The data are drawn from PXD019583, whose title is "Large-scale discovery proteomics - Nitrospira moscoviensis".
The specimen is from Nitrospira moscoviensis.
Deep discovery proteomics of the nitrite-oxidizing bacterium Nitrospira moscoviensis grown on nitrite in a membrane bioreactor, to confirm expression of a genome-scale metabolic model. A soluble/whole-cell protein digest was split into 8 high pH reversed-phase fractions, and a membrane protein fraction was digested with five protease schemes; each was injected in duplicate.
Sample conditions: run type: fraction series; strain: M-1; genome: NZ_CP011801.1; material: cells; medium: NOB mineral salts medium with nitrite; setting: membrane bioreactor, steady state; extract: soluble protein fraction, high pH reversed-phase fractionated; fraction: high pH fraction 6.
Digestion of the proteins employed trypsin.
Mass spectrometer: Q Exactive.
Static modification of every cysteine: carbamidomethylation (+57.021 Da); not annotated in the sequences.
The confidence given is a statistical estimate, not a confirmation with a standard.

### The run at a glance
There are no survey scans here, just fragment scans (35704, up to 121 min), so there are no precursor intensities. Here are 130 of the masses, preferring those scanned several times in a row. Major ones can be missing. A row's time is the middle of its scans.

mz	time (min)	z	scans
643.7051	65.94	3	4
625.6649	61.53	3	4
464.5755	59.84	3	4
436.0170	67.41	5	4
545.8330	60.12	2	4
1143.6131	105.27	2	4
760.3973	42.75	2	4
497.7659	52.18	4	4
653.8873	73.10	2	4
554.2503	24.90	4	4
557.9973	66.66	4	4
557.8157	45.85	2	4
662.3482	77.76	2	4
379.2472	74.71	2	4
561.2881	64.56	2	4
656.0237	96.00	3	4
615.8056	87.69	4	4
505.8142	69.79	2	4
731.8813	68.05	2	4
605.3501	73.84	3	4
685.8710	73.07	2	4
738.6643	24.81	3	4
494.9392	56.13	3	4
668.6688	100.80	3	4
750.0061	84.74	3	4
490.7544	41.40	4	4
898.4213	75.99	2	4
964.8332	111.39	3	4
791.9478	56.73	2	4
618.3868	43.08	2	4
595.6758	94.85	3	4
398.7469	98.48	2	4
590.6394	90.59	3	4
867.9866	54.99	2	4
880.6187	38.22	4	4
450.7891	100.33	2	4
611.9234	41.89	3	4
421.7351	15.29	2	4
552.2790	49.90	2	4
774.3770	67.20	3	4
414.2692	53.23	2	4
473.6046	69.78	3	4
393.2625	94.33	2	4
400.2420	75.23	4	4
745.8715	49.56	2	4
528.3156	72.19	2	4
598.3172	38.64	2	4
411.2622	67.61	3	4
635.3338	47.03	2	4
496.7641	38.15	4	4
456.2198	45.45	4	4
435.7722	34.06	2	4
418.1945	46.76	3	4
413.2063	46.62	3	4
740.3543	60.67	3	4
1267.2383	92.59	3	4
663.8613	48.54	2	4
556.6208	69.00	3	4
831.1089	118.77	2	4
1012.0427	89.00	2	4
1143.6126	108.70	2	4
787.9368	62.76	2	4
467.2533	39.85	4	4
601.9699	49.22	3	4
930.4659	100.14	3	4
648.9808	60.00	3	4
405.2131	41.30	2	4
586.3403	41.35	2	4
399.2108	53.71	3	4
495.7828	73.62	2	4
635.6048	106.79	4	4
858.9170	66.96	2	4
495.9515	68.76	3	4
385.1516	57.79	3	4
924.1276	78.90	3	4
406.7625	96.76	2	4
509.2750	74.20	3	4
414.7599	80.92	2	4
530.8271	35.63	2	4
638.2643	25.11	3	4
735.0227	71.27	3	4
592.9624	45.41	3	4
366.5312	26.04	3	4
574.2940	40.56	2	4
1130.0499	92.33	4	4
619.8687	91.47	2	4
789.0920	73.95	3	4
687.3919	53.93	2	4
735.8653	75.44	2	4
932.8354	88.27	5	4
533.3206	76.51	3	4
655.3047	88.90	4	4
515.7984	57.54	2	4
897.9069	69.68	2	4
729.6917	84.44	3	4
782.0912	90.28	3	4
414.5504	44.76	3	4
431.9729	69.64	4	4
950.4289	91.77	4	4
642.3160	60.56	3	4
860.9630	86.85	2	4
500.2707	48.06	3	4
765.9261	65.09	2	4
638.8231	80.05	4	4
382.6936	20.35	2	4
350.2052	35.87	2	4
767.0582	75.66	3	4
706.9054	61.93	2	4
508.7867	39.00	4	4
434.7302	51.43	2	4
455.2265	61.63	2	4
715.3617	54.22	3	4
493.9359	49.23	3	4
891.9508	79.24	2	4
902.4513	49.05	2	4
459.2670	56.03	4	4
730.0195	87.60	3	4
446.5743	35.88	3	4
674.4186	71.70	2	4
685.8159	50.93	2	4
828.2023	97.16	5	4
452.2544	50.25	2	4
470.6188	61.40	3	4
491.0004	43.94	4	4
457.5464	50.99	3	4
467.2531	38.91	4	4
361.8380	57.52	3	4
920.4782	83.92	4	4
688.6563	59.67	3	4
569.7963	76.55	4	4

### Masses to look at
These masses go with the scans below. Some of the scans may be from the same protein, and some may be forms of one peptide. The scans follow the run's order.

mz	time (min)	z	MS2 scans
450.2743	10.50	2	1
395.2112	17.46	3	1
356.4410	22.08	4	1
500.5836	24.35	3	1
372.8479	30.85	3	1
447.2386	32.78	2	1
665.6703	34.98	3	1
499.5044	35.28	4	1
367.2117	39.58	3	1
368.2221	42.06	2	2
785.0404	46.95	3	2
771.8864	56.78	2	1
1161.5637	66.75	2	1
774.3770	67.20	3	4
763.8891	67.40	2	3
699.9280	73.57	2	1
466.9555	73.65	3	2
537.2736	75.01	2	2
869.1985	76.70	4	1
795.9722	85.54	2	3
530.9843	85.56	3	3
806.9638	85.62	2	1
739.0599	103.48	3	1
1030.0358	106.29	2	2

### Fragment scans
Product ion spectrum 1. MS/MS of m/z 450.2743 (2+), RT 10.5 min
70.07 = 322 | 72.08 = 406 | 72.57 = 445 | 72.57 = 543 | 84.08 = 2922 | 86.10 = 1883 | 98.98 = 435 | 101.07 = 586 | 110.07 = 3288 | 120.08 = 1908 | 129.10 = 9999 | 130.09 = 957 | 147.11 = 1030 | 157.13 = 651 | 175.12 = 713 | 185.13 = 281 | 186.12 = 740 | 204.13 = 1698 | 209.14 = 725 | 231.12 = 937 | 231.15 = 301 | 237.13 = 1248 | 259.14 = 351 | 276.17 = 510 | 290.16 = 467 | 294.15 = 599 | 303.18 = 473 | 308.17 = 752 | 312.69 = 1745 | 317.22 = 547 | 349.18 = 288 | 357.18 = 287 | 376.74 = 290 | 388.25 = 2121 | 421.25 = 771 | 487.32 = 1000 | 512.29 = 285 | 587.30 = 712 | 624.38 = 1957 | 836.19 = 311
Possible sequences:
* FKHVALGK (99%)
From: Dihydrolipoyl dehydrogenase (lpd, A0A0K2GBB3)
Ions assigned: y1+ at 147.11; y2+ at 204.13; y3+ at 317.22; y4+ at 388.25; y5+ at 487.32; y6+ at 624.38; y6++ at 312.69; y7++ at 376.74; b2+ at 276.17; b4+ at 512.29; y1-H2O+ at 129.10; y1-NH3+ at 130.09; y2-H2O+ at 186.12; b2-NH3+ at 259.14; internal AL-CO at 157.13; internal AL at 185.13; internal HV-CO at 209.14; internal HV at 237.13; internal HVA at 308.17; internal HVAL at 421.25; V immonium at 72.08; K-NH3 immonium at 84.08; L/I immonium at 86.10; H immonium at 110.07; F immonium at 120.08

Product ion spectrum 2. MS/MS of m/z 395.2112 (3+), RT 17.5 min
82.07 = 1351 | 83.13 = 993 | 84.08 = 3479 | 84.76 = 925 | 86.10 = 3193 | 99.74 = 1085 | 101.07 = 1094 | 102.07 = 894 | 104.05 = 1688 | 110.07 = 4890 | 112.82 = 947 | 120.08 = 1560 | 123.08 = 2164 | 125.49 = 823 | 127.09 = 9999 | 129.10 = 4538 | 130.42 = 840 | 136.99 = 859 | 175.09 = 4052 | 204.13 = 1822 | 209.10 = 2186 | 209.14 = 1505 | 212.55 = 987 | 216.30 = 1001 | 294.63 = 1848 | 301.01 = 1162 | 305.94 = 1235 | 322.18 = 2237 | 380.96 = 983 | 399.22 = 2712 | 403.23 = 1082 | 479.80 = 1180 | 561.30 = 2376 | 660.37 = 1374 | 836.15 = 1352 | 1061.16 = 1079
Possible sequences:
* AMLAHVASAQGK (90%)
From: Dihydrolipoyl dehydrogenase (lpd, A0A0K2GBB3)
Ions assigned: y2+ at 204.13; y4+ at 403.23; y6+ at 561.30; y7+ at 660.37; y8++ at 399.22; y1-H2O+ at 129.10; a2+ at 175.09; internal LAH at 322.18; K-NH3 immonium at 84.08; L/I immonium at 86.10; Q immonium at 101.07; M immonium at 104.05; H immonium at 110.07

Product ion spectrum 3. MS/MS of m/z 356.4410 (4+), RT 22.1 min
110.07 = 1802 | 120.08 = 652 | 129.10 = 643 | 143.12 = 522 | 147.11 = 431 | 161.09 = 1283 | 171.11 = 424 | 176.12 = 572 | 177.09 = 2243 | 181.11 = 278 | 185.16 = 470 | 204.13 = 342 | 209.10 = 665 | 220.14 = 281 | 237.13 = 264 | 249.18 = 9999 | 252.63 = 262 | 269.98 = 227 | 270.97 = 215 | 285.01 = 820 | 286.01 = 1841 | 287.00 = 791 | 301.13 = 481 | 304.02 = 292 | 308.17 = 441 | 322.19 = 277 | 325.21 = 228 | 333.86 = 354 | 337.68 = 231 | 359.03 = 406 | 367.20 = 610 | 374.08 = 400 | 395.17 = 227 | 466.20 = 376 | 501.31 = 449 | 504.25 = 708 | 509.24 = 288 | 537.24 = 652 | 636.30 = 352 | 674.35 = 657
Possible sequences:
* LAHEGAAVAVHYGK (90%)
From: Putative oxidoreductase (NITMOv2_0018, A0A0K2G7A5)
Ions assigned: y1+ at 147.11; y2+ at 204.13; y3+ at 367.20; y4+ at 504.25; y4++ at 252.63; y6+ at 674.35; y6++ at 337.68; b3+ at 322.19; y1-H2O+ at 129.10; H immonium at 110.07

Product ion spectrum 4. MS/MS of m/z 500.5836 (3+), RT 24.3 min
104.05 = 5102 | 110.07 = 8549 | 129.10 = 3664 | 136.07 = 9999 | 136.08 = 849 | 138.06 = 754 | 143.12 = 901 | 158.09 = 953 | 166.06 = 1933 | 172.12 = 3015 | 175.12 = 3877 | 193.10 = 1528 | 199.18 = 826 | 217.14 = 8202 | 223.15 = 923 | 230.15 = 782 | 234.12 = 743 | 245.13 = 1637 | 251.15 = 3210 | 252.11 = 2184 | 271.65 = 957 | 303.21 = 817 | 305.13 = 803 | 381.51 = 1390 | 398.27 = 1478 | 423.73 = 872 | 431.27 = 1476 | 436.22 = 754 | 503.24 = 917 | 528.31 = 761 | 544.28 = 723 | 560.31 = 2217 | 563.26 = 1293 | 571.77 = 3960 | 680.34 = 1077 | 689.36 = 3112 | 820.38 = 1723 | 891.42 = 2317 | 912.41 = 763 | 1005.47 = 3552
Possible sequences:
* MLLHNAMEEQKR (99%)
From: Uncharacterized protein (NITMOv2_4613, A0A0K2GJ68)
Ions assigned: y1+ at 175.12; y2+ at 303.21; y3+ at 431.27; y4+ at 560.31; y5+ at 689.36; y6+ at 820.38; y7+ at 891.42; y8+ at 1005.47; y8++ at 503.24; y9++ at 571.77; y9+++ at 381.51; b2+ at 245.13; b6+ at 680.34; y1-NH3+ at 158.09; y4-H2O++ at 271.65; y9-NH3++ at 563.26; a2+ at 217.14; internal LH-CO at 223.15; internal LH at 251.15; internal HN at 252.11; internal LHNA at 436.22; M immonium at 104.05; H immonium at 110.07

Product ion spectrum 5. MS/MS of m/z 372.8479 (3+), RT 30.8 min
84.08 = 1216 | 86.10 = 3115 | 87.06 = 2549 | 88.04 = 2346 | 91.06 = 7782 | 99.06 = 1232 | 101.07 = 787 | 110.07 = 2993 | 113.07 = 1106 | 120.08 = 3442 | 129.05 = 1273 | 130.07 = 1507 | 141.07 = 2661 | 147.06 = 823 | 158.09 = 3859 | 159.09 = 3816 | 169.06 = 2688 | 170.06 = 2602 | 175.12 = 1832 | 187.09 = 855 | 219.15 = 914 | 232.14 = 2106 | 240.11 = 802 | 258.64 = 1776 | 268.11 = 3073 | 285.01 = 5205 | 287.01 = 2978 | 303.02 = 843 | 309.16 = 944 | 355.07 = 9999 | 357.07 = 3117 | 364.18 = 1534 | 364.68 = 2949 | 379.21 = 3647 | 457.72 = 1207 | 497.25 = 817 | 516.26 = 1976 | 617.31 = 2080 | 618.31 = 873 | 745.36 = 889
Possible sequences:
* NAWQTHFGR (99%)
From: DUF4160 domain-containing protein (NITMOv2_0827, A0A0K2G9I5)
Ions assigned: y1+ at 175.12; y2+ at 232.14; y3+ at 379.21; y4+ at 516.26; y4++ at 258.64; y5+ at 617.31; y5++ at 309.16; y6+ at 745.36; y6-H2O++ at 364.18; y6-NH3++ at 364.68; y7-NH3++ at 457.72; b2-NH3+ at 169.06; a1+ at 87.06; a2+ at 158.09; Q immonium at 101.07; H immonium at 110.07; F immonium at 120.08; W immonium at 159.09

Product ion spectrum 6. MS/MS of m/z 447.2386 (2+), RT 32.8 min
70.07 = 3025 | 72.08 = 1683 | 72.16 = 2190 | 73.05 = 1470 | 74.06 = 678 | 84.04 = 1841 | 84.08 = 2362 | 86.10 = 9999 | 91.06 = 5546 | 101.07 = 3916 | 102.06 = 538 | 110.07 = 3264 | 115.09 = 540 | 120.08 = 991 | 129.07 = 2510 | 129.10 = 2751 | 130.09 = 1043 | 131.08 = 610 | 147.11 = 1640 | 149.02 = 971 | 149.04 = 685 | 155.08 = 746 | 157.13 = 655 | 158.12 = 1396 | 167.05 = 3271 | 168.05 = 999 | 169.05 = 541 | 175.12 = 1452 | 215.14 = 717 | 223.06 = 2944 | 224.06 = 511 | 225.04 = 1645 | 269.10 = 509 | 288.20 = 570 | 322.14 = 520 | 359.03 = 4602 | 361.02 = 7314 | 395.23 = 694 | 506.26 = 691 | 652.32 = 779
Possible sequences:
* GALEQFTK (98%)
From: Putative oxidoreductase (NITMOv2_0018, A0A0K2G7A5)
Ions assigned: y1+ at 147.11; y3+ at 395.23; y5+ at 652.32; b2+ at 129.07; y1-H2O+ at 129.10; y1-NH3+ at 130.09; y4-NH3+ at 506.26; a2+ at 101.07; T immonium at 74.06; E-H2O immonium at 84.04; K-NH3 immonium at 84.08; L/I immonium at 86.10; E immonium at 102.06; F immonium at 120.08

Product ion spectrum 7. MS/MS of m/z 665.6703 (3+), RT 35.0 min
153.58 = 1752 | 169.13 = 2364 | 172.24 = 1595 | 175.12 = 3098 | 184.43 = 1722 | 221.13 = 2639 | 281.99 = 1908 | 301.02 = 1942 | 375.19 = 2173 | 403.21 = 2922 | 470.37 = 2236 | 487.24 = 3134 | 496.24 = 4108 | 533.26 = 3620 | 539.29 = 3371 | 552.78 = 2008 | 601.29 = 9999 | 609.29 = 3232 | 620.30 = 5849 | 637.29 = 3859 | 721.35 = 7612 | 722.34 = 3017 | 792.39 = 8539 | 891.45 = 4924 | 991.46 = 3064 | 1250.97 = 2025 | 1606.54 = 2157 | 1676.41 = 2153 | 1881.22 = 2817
Possible sequences:
* TFHNHPVTGIVATSSAAER (99%)
From: Putative Orotate phosphoribosyltransferase (Modular protein) (NITMOv2_0061, A0A0K2G6D8)
Ions assigned: y1+ at 175.12; y3+ at 375.19; y5+ at 533.26; y6+ at 620.30; y7+ at 721.35; y8+ at 792.39; y9+ at 891.45; b5+ at 637.29; b9+ at 991.46; b9++ at 496.24; b10++ at 552.78; b9-H2O++ at 487.24; a2+ at 221.13; a5+ at 609.29

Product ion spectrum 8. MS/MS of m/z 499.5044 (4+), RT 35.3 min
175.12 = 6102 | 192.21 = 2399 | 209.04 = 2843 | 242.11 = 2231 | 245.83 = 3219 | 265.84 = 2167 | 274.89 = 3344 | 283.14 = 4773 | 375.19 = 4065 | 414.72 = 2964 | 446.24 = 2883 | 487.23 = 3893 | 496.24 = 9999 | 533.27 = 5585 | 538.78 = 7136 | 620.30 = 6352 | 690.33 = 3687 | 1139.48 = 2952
Same neutral mass as scan 7, in a different charge state and at about the same time. The peaks in common include that scan's b9++, y1+, y3+, y5+ and y6+.
Possible sequences:
* TFHNHPVTGIVATSSAAER (90%)
From: Putative Orotate phosphoribosyltransferase (Modular protein) (NITMOv2_0061, A0A0K2G6D8)
Ions assigned: y1+ at 175.12; y3+ at 375.19; y4+ at 446.24; y5+ at 533.27; y6+ at 620.30; b9++ at 496.24; b9-H2O++ at 487.23

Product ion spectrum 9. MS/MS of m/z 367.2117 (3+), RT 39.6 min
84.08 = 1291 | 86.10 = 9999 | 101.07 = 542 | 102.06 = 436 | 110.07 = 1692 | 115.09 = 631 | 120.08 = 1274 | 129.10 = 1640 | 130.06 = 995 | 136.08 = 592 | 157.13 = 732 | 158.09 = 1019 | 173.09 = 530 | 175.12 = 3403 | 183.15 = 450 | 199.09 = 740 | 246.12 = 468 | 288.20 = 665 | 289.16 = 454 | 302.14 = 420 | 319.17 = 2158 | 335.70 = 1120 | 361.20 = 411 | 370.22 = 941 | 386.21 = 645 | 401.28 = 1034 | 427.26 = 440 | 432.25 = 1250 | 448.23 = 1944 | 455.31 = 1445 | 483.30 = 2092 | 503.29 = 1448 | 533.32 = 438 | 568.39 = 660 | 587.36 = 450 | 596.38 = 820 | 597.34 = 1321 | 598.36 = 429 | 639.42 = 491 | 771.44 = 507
Possible sequences:
* AEKPLLSWR (99%)
From: Putative Orotate phosphoribosyltransferase (Modular protein) (NITMOv2_0061, A0A0K2G6D8)
Ions assigned: y1+ at 175.12; y2+ at 361.20; y3+ at 448.23; y6+ at 771.44; b7++ at 370.22; y1-NH3+ at 158.09; a2+ at 173.09; K-NH3 immonium at 84.08; L/I immonium at 86.10; E immonium at 102.06
Further peaks fit a co-eluting peptide: RGVGLLAIGSR (3+, m/z 366.89): y3+ at 319.17; y4+ at 432.25; b5+ at 483.30; y5+ at 503.29; b6+ at 596.38

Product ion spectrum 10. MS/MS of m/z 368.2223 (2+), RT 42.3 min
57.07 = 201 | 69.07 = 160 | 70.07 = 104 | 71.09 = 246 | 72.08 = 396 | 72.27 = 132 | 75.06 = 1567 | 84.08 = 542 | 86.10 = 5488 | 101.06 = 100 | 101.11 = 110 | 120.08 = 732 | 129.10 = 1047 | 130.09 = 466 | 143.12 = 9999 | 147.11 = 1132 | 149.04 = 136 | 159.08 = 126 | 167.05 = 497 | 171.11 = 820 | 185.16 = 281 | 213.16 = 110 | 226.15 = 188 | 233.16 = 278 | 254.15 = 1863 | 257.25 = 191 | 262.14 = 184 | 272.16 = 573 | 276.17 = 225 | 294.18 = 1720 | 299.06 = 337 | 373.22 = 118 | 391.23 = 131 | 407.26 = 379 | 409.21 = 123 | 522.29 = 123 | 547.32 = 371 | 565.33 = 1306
Possible sequences:
* GIGTLFK (95%)
From: Dihydrolipoyl dehydrogenase (lpd, A0A0K2GBB3)
Ions assigned: y1+ at 147.11; y2+ at 294.18; y3+ at 407.26; y5+ at 565.33; b2+ at 171.11; y1-H2O+ at 129.10; y1-NH3+ at 130.09; y2-H2O+ at 276.17; y5-H2O+ at 547.32; a2+ at 143.12; internal GT at 159.08; internal IGT-H2O at 254.15; internal IGT at 272.16; K-NH3 immonium at 84.08; L/I immonium at 86.10; K immonium at 101.11; F immonium at 120.08

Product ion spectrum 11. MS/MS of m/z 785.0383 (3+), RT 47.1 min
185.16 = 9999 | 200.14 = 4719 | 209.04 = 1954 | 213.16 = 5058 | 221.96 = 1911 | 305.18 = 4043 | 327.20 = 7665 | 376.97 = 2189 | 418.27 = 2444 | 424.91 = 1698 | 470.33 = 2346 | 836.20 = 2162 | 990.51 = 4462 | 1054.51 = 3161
Possible sequences:
* IVNISSDGTHM(+15.99)GAPGM(+15.99)TAYLGTK (60%)
From: Putative oxidoreductase (NITMOv2_0018, A0A0K2G7A5), if the peptide is right
Ions assigned: y3+ at 305.18; y4+ at 418.27; y10+ at 1054.51; b2+ at 213.16; b3+ at 327.20; a2+ at 185.16

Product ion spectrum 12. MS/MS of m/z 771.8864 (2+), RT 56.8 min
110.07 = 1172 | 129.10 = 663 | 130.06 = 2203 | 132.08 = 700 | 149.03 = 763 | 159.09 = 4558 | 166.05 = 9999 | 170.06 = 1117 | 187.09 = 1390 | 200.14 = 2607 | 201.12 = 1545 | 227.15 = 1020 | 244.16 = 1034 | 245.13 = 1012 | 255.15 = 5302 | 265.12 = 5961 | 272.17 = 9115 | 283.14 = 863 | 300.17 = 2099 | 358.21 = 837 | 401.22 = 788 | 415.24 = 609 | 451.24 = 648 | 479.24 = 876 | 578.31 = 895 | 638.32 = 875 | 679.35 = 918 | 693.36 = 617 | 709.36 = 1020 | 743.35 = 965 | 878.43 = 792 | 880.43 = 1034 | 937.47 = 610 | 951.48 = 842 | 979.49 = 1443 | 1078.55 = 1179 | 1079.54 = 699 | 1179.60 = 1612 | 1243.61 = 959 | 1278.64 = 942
Possible sequences:
* WLTGQTIHAGGGVVM(+15.99) (99%)
From: Putative oxidoreductase (NITMOv2_0018, A0A0K2G7A5)
Ions assigned: y1+ at 166.05; y2+ at 265.12; y8+ at 743.35; y13+ at 1243.61; b2+ at 300.17; b3+ at 401.22; b8+ at 937.47; b12+ at 1179.60; b13+ at 1278.64; y2-CH4SO+ at 201.12; y8-CH4SO+ at 679.35; y12-CH4SO+ at 1078.55; a2+ at 272.17; H immonium at 110.07; W immonium at 159.09

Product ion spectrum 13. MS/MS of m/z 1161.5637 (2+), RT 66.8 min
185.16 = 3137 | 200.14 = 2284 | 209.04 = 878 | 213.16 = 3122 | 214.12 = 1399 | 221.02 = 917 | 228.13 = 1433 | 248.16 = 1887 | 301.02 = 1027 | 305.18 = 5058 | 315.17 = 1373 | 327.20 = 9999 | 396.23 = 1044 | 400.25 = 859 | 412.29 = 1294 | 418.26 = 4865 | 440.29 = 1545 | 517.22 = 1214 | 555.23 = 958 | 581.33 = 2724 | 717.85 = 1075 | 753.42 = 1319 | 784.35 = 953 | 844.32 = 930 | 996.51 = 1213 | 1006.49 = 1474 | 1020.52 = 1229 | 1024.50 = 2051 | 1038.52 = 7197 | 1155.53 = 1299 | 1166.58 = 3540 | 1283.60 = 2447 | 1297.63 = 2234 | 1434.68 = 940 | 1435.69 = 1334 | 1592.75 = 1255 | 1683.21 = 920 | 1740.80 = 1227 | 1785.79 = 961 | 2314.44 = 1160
Possible sequences:
* IVNISSDGTHMGAPGMTAYLGTK with an M+1 precursor (99%)
From: Putative oxidoreductase (NITMOv2_0018, A0A0K2G7A5)
Ions assigned: y2+ at 248.16; y3+ at 305.18; y4+ at 418.26; y5+ at 581.33; y7+ at 753.42; y10+ at 1038.52; y12+ at 1166.58; y13+ at 1297.63; y14+ at 1434.68; y14++ at 717.85; y16+ at 1592.75; b2+ at 213.16; b3+ at 327.20; b4+ at 440.29; b10+ at 1024.50; b13+ at 1283.60; b18+ at 1740.80; y4-H2O+ at 400.25; y10-H2O+ at 1020.52; b10-H2O+ at 1006.49; a2+ at 185.16; a4+ at 412.29; a10+ at 996.51; internal NI-CO at 200.14; internal VN at 214.12; internal NI at 228.13; internal NIS at 315.17; y14+ iso1 at 1435.69

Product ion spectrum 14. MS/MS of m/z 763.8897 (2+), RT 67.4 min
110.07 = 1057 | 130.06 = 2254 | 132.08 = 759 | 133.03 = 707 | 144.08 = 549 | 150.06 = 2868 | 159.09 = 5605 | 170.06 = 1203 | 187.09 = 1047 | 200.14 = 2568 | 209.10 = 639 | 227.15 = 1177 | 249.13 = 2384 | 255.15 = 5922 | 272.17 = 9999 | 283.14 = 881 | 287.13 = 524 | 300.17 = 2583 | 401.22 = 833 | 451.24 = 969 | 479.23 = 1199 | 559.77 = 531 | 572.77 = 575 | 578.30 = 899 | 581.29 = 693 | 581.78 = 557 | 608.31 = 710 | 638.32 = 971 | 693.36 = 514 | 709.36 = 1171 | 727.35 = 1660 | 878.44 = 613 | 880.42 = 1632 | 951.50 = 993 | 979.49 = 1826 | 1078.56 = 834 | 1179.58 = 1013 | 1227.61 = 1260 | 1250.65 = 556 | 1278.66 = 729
Compared with scan 12, the neutral mass is about 15.99 Da lighter. Recurring here: that scan's b2+, b3+, b12+ and b13+. Moved by the same mass: scan 12's y1+ to 150.06, y2+ to 249.13, y8+ to 727.35, y13+ to 1227.61.
Possible sequences:
* WLTGQTIHAGGGVVM (90%)
From: Putative oxidoreductase (NITMOv2_0018, A0A0K2G7A5)
Ions assigned: y1+ at 150.06; y2+ at 249.13; y8+ at 727.35; y13+ at 1227.61; b2+ at 300.17; b3+ at 401.22; b12+ at 1179.58; b13+ at 1278.66; b12-H2O++ at 581.29; b12-NH3++ at 581.78; a2+ at 272.17; internal HA at 209.10; internal TGQ at 287.13; H immonium at 110.07; W immonium at 159.09

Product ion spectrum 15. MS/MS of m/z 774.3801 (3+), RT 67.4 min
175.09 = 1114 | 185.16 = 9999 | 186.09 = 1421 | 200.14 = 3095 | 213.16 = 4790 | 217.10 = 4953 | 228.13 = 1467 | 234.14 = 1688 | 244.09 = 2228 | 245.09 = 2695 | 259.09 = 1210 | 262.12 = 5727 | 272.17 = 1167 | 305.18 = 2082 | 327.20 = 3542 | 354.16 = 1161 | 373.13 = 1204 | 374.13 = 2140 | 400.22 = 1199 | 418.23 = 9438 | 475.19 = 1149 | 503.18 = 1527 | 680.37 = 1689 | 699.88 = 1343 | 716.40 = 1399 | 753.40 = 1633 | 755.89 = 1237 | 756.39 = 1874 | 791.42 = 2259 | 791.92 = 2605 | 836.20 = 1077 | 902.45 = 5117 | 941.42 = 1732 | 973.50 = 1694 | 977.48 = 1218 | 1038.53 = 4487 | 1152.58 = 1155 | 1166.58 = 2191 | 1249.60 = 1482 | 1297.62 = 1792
Possible sequences:
* IVNISSDGTHMGAPGMTAYLGTK (90%)
From: Putative oxidoreductase (NITMOv2_0018, A0A0K2G7A5)
Ions assigned: y3+ at 305.18; y7+ at 753.40; y10+ at 1038.53; y12+ at 1166.58; y13+ at 1297.62; y19++ at 941.42; b2+ at 213.16; b3+ at 327.20; a2+ at 185.16

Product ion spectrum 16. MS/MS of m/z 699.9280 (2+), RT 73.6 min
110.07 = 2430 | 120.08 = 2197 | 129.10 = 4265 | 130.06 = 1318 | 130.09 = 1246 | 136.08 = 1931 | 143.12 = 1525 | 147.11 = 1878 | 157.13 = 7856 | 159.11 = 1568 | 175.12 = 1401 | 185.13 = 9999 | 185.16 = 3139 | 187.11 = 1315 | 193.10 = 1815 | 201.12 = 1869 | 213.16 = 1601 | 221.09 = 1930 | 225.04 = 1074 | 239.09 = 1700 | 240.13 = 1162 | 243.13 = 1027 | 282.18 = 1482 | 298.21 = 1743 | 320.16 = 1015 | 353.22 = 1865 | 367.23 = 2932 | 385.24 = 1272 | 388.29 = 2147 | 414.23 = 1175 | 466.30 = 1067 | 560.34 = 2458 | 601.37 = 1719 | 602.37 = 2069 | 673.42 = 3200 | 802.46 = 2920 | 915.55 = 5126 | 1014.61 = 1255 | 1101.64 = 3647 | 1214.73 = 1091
Possible sequences:
* ALLSVIELGDKLK (99%)
From: Dihydrolipoyl dehydrogenase (lpd, A0A0K2GBB3)
Ions assigned: y1+ at 147.11; y3+ at 388.29; y5+ at 560.34; y6+ at 673.42; y7+ at 802.46; y8+ at 915.55; y9+ at 1014.61; y10+ at 1101.64; y11+ at 1214.73; b2+ at 185.13; b3+ at 298.21; b4+ at 385.24; y1-H2O+ at 129.10; y1-NH3+ at 130.09; b4-H2O+ at 367.23; b5-H2O+ at 466.30; a2+ at 157.13; internal SV-CO at 159.11; internal VI-CO at 185.16; internal SV at 187.11; internal LS at 201.12; internal VI at 213.16; internal IE at 243.13; internal LGDK at 414.23

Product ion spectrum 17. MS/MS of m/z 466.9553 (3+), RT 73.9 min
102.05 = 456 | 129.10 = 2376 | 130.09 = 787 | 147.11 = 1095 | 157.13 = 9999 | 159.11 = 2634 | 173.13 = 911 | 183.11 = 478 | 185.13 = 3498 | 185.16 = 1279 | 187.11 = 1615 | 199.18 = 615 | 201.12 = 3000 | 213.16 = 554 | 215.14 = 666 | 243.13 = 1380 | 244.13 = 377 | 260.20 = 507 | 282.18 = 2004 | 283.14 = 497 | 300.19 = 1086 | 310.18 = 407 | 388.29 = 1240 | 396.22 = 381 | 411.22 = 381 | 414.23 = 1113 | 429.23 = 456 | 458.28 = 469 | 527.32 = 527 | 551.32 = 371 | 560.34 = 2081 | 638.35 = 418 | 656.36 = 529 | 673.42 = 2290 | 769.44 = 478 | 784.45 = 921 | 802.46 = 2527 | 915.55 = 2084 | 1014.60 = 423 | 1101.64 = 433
The same neutral mass as scan 16, at another charge and at about the same time. Shared peaks include that scan's b2+, y1+, y3+, y5+, y6+, y7+, y8+ and y10+.
Possible sequences:
* ALLSVIELGDKLK (99%)
From: Dihydrolipoyl dehydrogenase (lpd, A0A0K2GBB3)
Ions assigned: y1+ at 147.11; y2+ at 260.20; y3+ at 388.29; y5+ at 560.34; y6+ at 673.42; y7+ at 802.46; y8+ at 915.55; y8++ at 458.28; y10+ at 1101.64; y10++ at 551.32; b2+ at 185.13; y1-H2O+ at 129.10; y1-NH3+ at 130.09; y7-H2O+ at 784.45; a2+ at 157.13; internal SV-CO at 159.11; internal LS-CO at 173.13; internal LS-H2O at 183.11; internal VI-CO at 185.16; internal SV at 187.11; internal LS at 201.12; internal VI at 213.16; internal IE-CO at 215.14; internal IE at 243.13; internal DK at 244.13; internal LSV-H2O at 282.18; internal LSV at 300.19; internal LGDK at 414.23; internal SVIE at 429.23; E immonium at 102.05

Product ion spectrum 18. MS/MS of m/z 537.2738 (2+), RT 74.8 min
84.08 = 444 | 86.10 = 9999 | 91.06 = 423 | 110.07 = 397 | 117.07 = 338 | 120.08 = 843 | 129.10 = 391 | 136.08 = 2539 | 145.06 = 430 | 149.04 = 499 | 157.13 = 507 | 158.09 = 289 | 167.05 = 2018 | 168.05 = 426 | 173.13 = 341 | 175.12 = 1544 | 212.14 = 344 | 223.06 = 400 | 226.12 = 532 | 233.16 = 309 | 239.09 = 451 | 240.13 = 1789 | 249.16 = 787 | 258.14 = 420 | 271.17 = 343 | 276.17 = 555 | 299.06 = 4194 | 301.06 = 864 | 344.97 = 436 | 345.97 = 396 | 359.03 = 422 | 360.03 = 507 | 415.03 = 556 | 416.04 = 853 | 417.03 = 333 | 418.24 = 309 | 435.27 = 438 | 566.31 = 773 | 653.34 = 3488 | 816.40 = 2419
Possible sequences:
* GSLYSMFIR (99%)
From: Uncharacterized protein (NITMOv2_4613, A0A0K2GJ68)
Ions assigned: y1+ at 175.12; y3+ at 435.27; y4+ at 566.31; y5+ at 653.34; y6+ at 816.40; b2+ at 145.06; b3+ at 258.14; y1-NH3+ at 158.09; y2-NH3+ at 271.17; y3-NH3+ at 418.24; b3-H2O+ at 240.13; a2+ at 117.07; L/I immonium at 86.10; F immonium at 120.08; Y immonium at 136.08

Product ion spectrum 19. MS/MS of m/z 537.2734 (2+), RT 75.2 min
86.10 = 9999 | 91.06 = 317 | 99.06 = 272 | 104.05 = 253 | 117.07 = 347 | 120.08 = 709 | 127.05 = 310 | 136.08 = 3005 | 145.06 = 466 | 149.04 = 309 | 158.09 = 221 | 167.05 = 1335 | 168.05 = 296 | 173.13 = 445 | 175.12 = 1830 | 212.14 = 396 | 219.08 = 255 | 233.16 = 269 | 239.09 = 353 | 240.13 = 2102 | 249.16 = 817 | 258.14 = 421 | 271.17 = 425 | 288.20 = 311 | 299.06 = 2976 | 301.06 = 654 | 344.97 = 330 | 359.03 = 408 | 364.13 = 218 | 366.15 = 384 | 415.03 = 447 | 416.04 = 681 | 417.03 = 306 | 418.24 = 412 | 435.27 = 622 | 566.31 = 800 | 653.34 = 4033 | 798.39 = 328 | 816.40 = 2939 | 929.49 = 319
The same precursor as scan 18 and at about the same time. Shared peaks include scan 18's b2+, b3+, y1+, y3+, y4+, y5+ and y6+.
Possible sequences:
* GSLYSMFIR (99%)
From: Uncharacterized protein (NITMOv2_4613, A0A0K2GJ68)
Ions assigned: y1+ at 175.12; y2+ at 288.20; y3+ at 435.27; y4+ at 566.31; y5+ at 653.34; y6+ at 816.40; y7+ at 929.49; b2+ at 145.06; b3+ at 258.14; y1-NH3+ at 158.09; y2-NH3+ at 271.17; y3-NH3+ at 418.24; y6-H2O+ at 798.39; b2-H2O+ at 127.05; b3-H2O+ at 240.13; a2+ at 117.07; internal SM at 219.08; internal SMF at 366.15; L/I immonium at 86.10; M immonium at 104.05; F immonium at 120.08; Y immonium at 136.08

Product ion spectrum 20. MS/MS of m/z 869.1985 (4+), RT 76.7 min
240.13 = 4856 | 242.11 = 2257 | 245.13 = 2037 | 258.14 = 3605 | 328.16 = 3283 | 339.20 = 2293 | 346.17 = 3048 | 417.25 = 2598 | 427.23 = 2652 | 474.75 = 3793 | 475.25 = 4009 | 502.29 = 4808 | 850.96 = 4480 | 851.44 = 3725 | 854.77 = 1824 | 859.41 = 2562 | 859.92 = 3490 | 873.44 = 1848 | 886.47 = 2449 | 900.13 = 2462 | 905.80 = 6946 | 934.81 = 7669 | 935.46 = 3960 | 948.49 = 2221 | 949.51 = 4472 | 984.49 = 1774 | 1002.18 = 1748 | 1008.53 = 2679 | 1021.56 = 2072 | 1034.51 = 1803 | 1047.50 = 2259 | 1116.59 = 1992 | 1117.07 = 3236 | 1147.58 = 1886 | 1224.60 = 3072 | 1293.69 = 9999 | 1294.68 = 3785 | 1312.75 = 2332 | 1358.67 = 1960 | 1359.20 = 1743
Possible sequences:
* GVTVNTVSPGLTDTDMLAPGYRETGAQLSPLRR with an M+1 precursor (85%)
From: Putative oxidoreductase (NITMOv2_0018, A0A0K2G7A5)
Ions assigned: y15++ at 850.96; y16++ at 886.47; y18++ at 1008.53; y20++ at 1116.59; y22++ at 1224.60; y24+++ at 873.44; y25+++ at 905.80; y26+++ at 934.81; b3+ at 258.14; b3-H2O+ at 240.13; b4-H2O+ at 339.20; internal SPG at 242.11

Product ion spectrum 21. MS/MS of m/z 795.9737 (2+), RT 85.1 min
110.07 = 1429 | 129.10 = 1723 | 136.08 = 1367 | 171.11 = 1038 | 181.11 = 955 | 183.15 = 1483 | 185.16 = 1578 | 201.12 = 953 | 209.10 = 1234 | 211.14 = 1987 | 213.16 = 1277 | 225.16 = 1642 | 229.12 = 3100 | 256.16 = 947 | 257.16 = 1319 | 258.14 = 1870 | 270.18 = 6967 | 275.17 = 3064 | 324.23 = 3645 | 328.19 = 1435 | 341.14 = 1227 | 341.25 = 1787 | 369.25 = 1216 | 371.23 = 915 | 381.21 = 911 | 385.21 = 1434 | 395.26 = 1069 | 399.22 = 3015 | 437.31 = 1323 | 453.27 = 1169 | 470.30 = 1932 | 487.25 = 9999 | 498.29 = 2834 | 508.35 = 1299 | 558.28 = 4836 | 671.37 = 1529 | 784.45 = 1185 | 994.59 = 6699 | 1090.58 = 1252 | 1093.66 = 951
Possible sequences:
* VGLVEVPILIAPDQK (99%)
From: Uncharacterized protein (NITMOv2_4613, A0A0K2GJ68)
Ions assigned: y2+ at 275.17; y4+ at 487.25; y5+ at 558.28; y6+ at 671.37; y7+ at 784.45; y9+ at 994.59; y10+ at 1093.66; b3+ at 270.18; b4+ at 369.25; b5+ at 498.29; y2-H2O+ at 257.16; y2-NH3+ at 258.14; a2+ at 129.10; a4+ at 341.25; a5+ at 470.30; internal GL at 171.11; internal PI-CO at 183.15; internal LV-CO at 185.16; internal VE-CO at 201.12; internal PI at 211.14; internal LV at 213.16; internal VE at 229.12; internal PIL at 324.23; internal VEV at 328.19; internal PDQ at 341.14; internal LIAP at 395.26; internal GLVE at 399.22; internal PILI at 437.31; internal PILIA at 508.35

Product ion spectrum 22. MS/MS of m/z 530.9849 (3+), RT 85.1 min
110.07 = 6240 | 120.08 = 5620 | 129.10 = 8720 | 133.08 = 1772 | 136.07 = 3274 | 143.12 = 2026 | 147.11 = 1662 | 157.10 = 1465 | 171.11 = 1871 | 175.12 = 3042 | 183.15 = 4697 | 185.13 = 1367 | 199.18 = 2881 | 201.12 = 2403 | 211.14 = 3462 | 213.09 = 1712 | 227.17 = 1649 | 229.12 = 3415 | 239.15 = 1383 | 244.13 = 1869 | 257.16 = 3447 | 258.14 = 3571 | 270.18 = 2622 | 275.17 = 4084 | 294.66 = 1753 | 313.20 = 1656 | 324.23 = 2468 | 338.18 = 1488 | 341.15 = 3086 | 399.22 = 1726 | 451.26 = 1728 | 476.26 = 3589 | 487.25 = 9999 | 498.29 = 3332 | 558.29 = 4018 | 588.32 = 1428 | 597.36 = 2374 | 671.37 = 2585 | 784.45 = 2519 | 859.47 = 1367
Same neutral mass as scan 21, at another charge and at about the same time. The peaks in common include scan 21's b3+, b5+, y2+, y4+, y5+, y6+ and y7+.
Possible sequences:
* VGLVEVPILIAPDQK (99%)
From: Uncharacterized protein (NITMOv2_4613, A0A0K2GJ68)
Ions assigned: y1+ at 147.11; y2+ at 275.17; y4+ at 487.25; y4++ at 244.13; y5+ at 558.29; y6+ at 671.37; y7+ at 784.45; b2+ at 157.10; b3+ at 270.18; b5+ at 498.29; b6+ at 597.36; y2-H2O+ at 257.16; y2-NH3+ at 258.14; a2+ at 129.10; internal GL-CO at 143.12; internal GL at 171.11; internal PI-CO at 183.15; internal IA at 185.13; internal IL-CO at 199.18; internal VE-CO at 201.12; internal PI at 211.14; internal PD at 213.09; internal IL at 227.17; internal VE at 229.12; internal PIL at 324.23; internal PDQ at 341.15; internal GLVE at 399.22

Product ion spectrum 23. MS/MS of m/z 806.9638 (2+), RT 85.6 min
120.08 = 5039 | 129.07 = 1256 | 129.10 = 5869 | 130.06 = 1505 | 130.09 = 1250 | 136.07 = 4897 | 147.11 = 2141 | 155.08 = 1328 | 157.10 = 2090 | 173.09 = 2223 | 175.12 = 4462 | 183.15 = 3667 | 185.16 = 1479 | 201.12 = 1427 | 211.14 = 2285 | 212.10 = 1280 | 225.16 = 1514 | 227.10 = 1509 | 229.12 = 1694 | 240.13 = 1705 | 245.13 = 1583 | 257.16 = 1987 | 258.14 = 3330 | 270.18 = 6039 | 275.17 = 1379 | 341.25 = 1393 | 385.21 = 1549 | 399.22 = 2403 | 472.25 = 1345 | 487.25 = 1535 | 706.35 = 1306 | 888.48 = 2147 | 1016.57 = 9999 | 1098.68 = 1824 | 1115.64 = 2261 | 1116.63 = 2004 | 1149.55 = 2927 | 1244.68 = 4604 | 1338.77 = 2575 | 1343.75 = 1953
Relative to scan 22, the neutral mass is about 21.98 Da heavier. Recurring here: scan 22's b2+, b3+, y1+ and y2+.
Possible sequences:
* VGLVEVPILIAPDQK with a sodium ion in place of a proton (+21.982 Da) (unlocalised) (90%)
From: Uncharacterized protein (NITMOv2_4613, A0A0K2GJ68)
Ions assigned: y1+ at 147.11; y2+ at 275.17; y9+ at 1016.57; y10+ at 1115.64; y11+ at 1244.68; y12+ at 1343.75; b2+ at 157.10; b3+ at 270.18; y1-NH3+ at 130.09; y2-H2O+ at 257.16; y2-NH3+ at 258.14; a2+ at 129.10; internal PI-CO at 183.15; internal VE-CO at 201.12; internal PI at 211.14; internal VE at 229.12; internal GLVE at 399.22

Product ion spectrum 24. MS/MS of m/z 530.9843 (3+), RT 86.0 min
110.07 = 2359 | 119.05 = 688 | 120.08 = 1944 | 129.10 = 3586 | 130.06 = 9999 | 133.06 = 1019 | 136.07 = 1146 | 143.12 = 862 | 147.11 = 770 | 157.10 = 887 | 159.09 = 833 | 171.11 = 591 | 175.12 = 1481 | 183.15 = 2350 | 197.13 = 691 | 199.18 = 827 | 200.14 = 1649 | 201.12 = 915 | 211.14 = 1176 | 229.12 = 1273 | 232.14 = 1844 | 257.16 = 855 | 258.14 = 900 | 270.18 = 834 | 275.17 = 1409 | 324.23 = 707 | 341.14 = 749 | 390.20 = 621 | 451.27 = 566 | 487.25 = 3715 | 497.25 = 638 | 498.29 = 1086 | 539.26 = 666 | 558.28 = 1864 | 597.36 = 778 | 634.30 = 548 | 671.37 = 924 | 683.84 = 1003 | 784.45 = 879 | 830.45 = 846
Same neutral mass as scan 21, in a different charge state. The peaks in common include scan 21's b3+, b5+, y2+, y4+, y5+, y6+ and y7+.
Possible sequences:
* VGLVEVPILIAPDQK (99%)
From: Uncharacterized protein (NITMOv2_4613, A0A0K2GJ68)
Ions assigned: y1+ at 147.11; y2+ at 275.17; y3+ at 390.20; y4+ at 487.25; y5+ at 558.28; y6+ at 671.37; y7+ at 784.45; b2+ at 157.10; b3+ at 270.18; b5+ at 498.29; b6+ at 597.36; y2-H2O+ at 257.16; y2-NH3+ at 258.14; a2+ at 129.10; internal PIL at 324.23; internal PDQ at 341.14

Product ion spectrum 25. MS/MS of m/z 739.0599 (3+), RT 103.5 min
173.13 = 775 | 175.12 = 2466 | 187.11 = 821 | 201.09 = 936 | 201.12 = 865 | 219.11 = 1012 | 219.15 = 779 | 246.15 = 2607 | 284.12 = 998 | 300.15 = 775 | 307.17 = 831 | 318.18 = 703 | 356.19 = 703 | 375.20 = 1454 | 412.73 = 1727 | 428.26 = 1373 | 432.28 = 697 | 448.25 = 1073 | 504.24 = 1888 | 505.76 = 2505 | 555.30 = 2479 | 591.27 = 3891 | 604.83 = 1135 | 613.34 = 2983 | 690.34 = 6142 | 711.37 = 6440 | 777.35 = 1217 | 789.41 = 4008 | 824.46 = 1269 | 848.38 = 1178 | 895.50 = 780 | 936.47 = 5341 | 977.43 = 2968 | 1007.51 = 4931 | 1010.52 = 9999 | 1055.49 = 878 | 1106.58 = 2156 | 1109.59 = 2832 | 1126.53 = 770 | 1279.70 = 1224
Possible sequences:
* RLGTPADIADVVAFVVSEEAR (99%)
From: Putative oxidoreductase (NITMOv2_0018, A0A0K2G7A5)
Ions assigned: y1+ at 175.12; y2+ at 246.15; y3+ at 375.20; y4+ at 504.24; y5+ at 591.27; y6+ at 690.34; y7+ at 789.41; y8+ at 936.47; y9+ at 1007.51; y10+ at 1106.58; b4+ at 428.26; b7+ at 711.37; b7++ at 356.19; b8+ at 824.46; b8++ at 412.73; b9+ at 895.50; b9++ at 448.25; b10+ at 1010.52; b10++ at 505.76; b11+ at 1109.59; b11++ at 555.30; b12++ at 604.83; b13+ at 1279.70; internal VS at 187.11; internal EA at 201.09; internal AF at 219.11; internal PAD at 284.12; internal ADI at 300.15; internal VAF at 318.18

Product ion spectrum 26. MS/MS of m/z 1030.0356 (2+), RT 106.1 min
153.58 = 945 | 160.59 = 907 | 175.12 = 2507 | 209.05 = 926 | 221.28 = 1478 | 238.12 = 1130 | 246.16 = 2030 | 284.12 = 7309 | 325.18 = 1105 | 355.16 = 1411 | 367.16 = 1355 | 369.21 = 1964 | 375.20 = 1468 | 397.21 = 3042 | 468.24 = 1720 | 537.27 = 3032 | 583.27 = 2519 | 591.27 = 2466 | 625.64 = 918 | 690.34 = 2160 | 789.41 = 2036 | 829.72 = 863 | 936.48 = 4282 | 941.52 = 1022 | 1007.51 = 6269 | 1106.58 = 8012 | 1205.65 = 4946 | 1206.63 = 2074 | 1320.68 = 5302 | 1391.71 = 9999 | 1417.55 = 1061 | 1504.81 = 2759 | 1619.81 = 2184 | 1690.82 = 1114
Against scan 25, the neutral mass is about 156.10 Da lighter. Recurring here: scan 25's y2+, y3+, y5+, y6+, y7+, y8+, y9+ and y10+.
Possible sequences:
* LGTPADIADVVAFVVSEEAR (99%)
From: Putative oxidoreductase (NITMOv2_0018, A0A0K2G7A5)
Ions assigned: y1+ at 175.12; y2+ at 246.16; y3+ at 375.20; y5+ at 591.27; y6+ at 690.34; y7+ at 789.41; y8+ at 936.48; y9+ at 1007.51; y10+ at 1106.58; y11+ at 1205.65; y12+ at 1320.68; y13+ at 1391.71; y14+ at 1504.81; y15+ at 1619.81; b4+ at 369.21; b6-H2O+ at 537.27; internal PAD at 284.12; internal PADI at 397.21; internal PADIA at 468.24; internal PADIAD at 583.27

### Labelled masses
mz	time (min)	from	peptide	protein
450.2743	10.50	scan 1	FKHVALGK	lpd
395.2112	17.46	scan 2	AMLAHVASAQGK	lpd
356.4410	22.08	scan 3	LAHEGAAVAVHYGK	Putative oxidoreductase (A0A0K2G7A5)
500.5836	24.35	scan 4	MLLHNAMEEQKR	Uncharacterized protein (A0A0K2GJ68)
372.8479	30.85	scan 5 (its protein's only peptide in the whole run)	NAWQTHFGR	DUF4160 domain-containing protein (A0A0K2G9I5) (rests on one peptide)
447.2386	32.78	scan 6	GALEQFTK	Putative oxidoreductase (A0A0K2G7A5)
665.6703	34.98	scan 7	TFHNHPVTGIVATSSAAER	Putative Orotate phosphoribosyltransferase (Modular protein) (A0A0K2G6D8)
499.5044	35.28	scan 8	TFHNHPVTGIVATSSAAER	Putative Orotate phosphoribosyltransferase (Modular protein) (A0A0K2G6D8)
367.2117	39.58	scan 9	AEKPLLSWR	Putative Orotate phosphoribosyltransferase (Modular protein) (A0A0K2G6D8)
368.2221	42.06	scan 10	GIGTLFK	lpd
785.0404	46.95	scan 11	IVNISSDGTHM(+15.99)GAPGM(+15.99)TAYLGTK (uncertain)	Putative oxidoreductase (A0A0K2G7A5), if the peptide is right
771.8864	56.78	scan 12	WLTGQTIHAGGGVVM(+15.99)	Putative oxidoreductase (A0A0K2G7A5)
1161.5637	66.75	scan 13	IVNISSDGTHMGAPGMTAYLGTK with an M+1 precursor	Putative oxidoreductase (A0A0K2G7A5)
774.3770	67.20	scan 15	IVNISSDGTHMGAPGMTAYLGTK	Putative oxidoreductase (A0A0K2G7A5)
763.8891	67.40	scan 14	WLTGQTIHAGGGVVM	Putative oxidoreductase (A0A0K2G7A5)
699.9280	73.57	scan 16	ALLSVIELGDKLK	lpd
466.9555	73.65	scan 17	ALLSVIELGDKLK	lpd
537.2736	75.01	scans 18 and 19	GSLYSMFIR	Uncharacterized protein (A0A0K2GJ68)
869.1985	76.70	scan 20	GVTVNTVSPGLTDTDMLAPGYRETGAQLSPLRR with an M+1 precursor	Putative oxidoreductase (A0A0K2G7A5)
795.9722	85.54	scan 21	VGLVEVPILIAPDQK	Uncharacterized protein (A0A0K2GJ68)
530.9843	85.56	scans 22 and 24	VGLVEVPILIAPDQK	Uncharacterized protein (A0A0K2GJ68)
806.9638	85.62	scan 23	VGLVEVPILIAPDQK with a sodium ion in place of a proton (+21.982 Da) (unlocalised)	Uncharacterized protein (A0A0K2GJ68)
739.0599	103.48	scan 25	RLGTPADIADVVAFVVSEEAR	Putative oxidoreductase (A0A0K2G7A5)
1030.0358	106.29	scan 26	LGTPADIADVVAFVVSEEAR	Putative oxidoreductase (A0A0K2G7A5)

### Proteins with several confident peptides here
- Scans 1, 2, 10, 16 and 17: 4 peptides of Dihydrolipoyl dehydrogenase (lpd, A0A0K2GBB3). These scans cover residues 52-64, 98-104, 314-325 and 383-390 of its 477 residues.
- Scans 3, 6, 12, 13, 14, 15, 20, 25 and 26: 7 peptides of Putative oxidoreductase (NITMOv2_0018, A0A0K2G7A5). These scans cover residues 26-39, 136-166 and 176-243 of its 243 residues. Scan 11 may belong here too.
- Scans 4, 18, 19, 21, 22, 23 and 24: 3 peptides of Uncharacterized protein (NITMOv2_4613, A0A0K2GJ68). These scans cover residues 7-21 and 44-64 of its 76 residues.
- Scans 7, 8 and 9: 2 peptides of Putative Orotate phosphoribosyltransferase (Modular protein) (NITMOv2_0061, A0A0K2G6D8). These scans cover residues 101-119 and 237-245 of its 250 residues.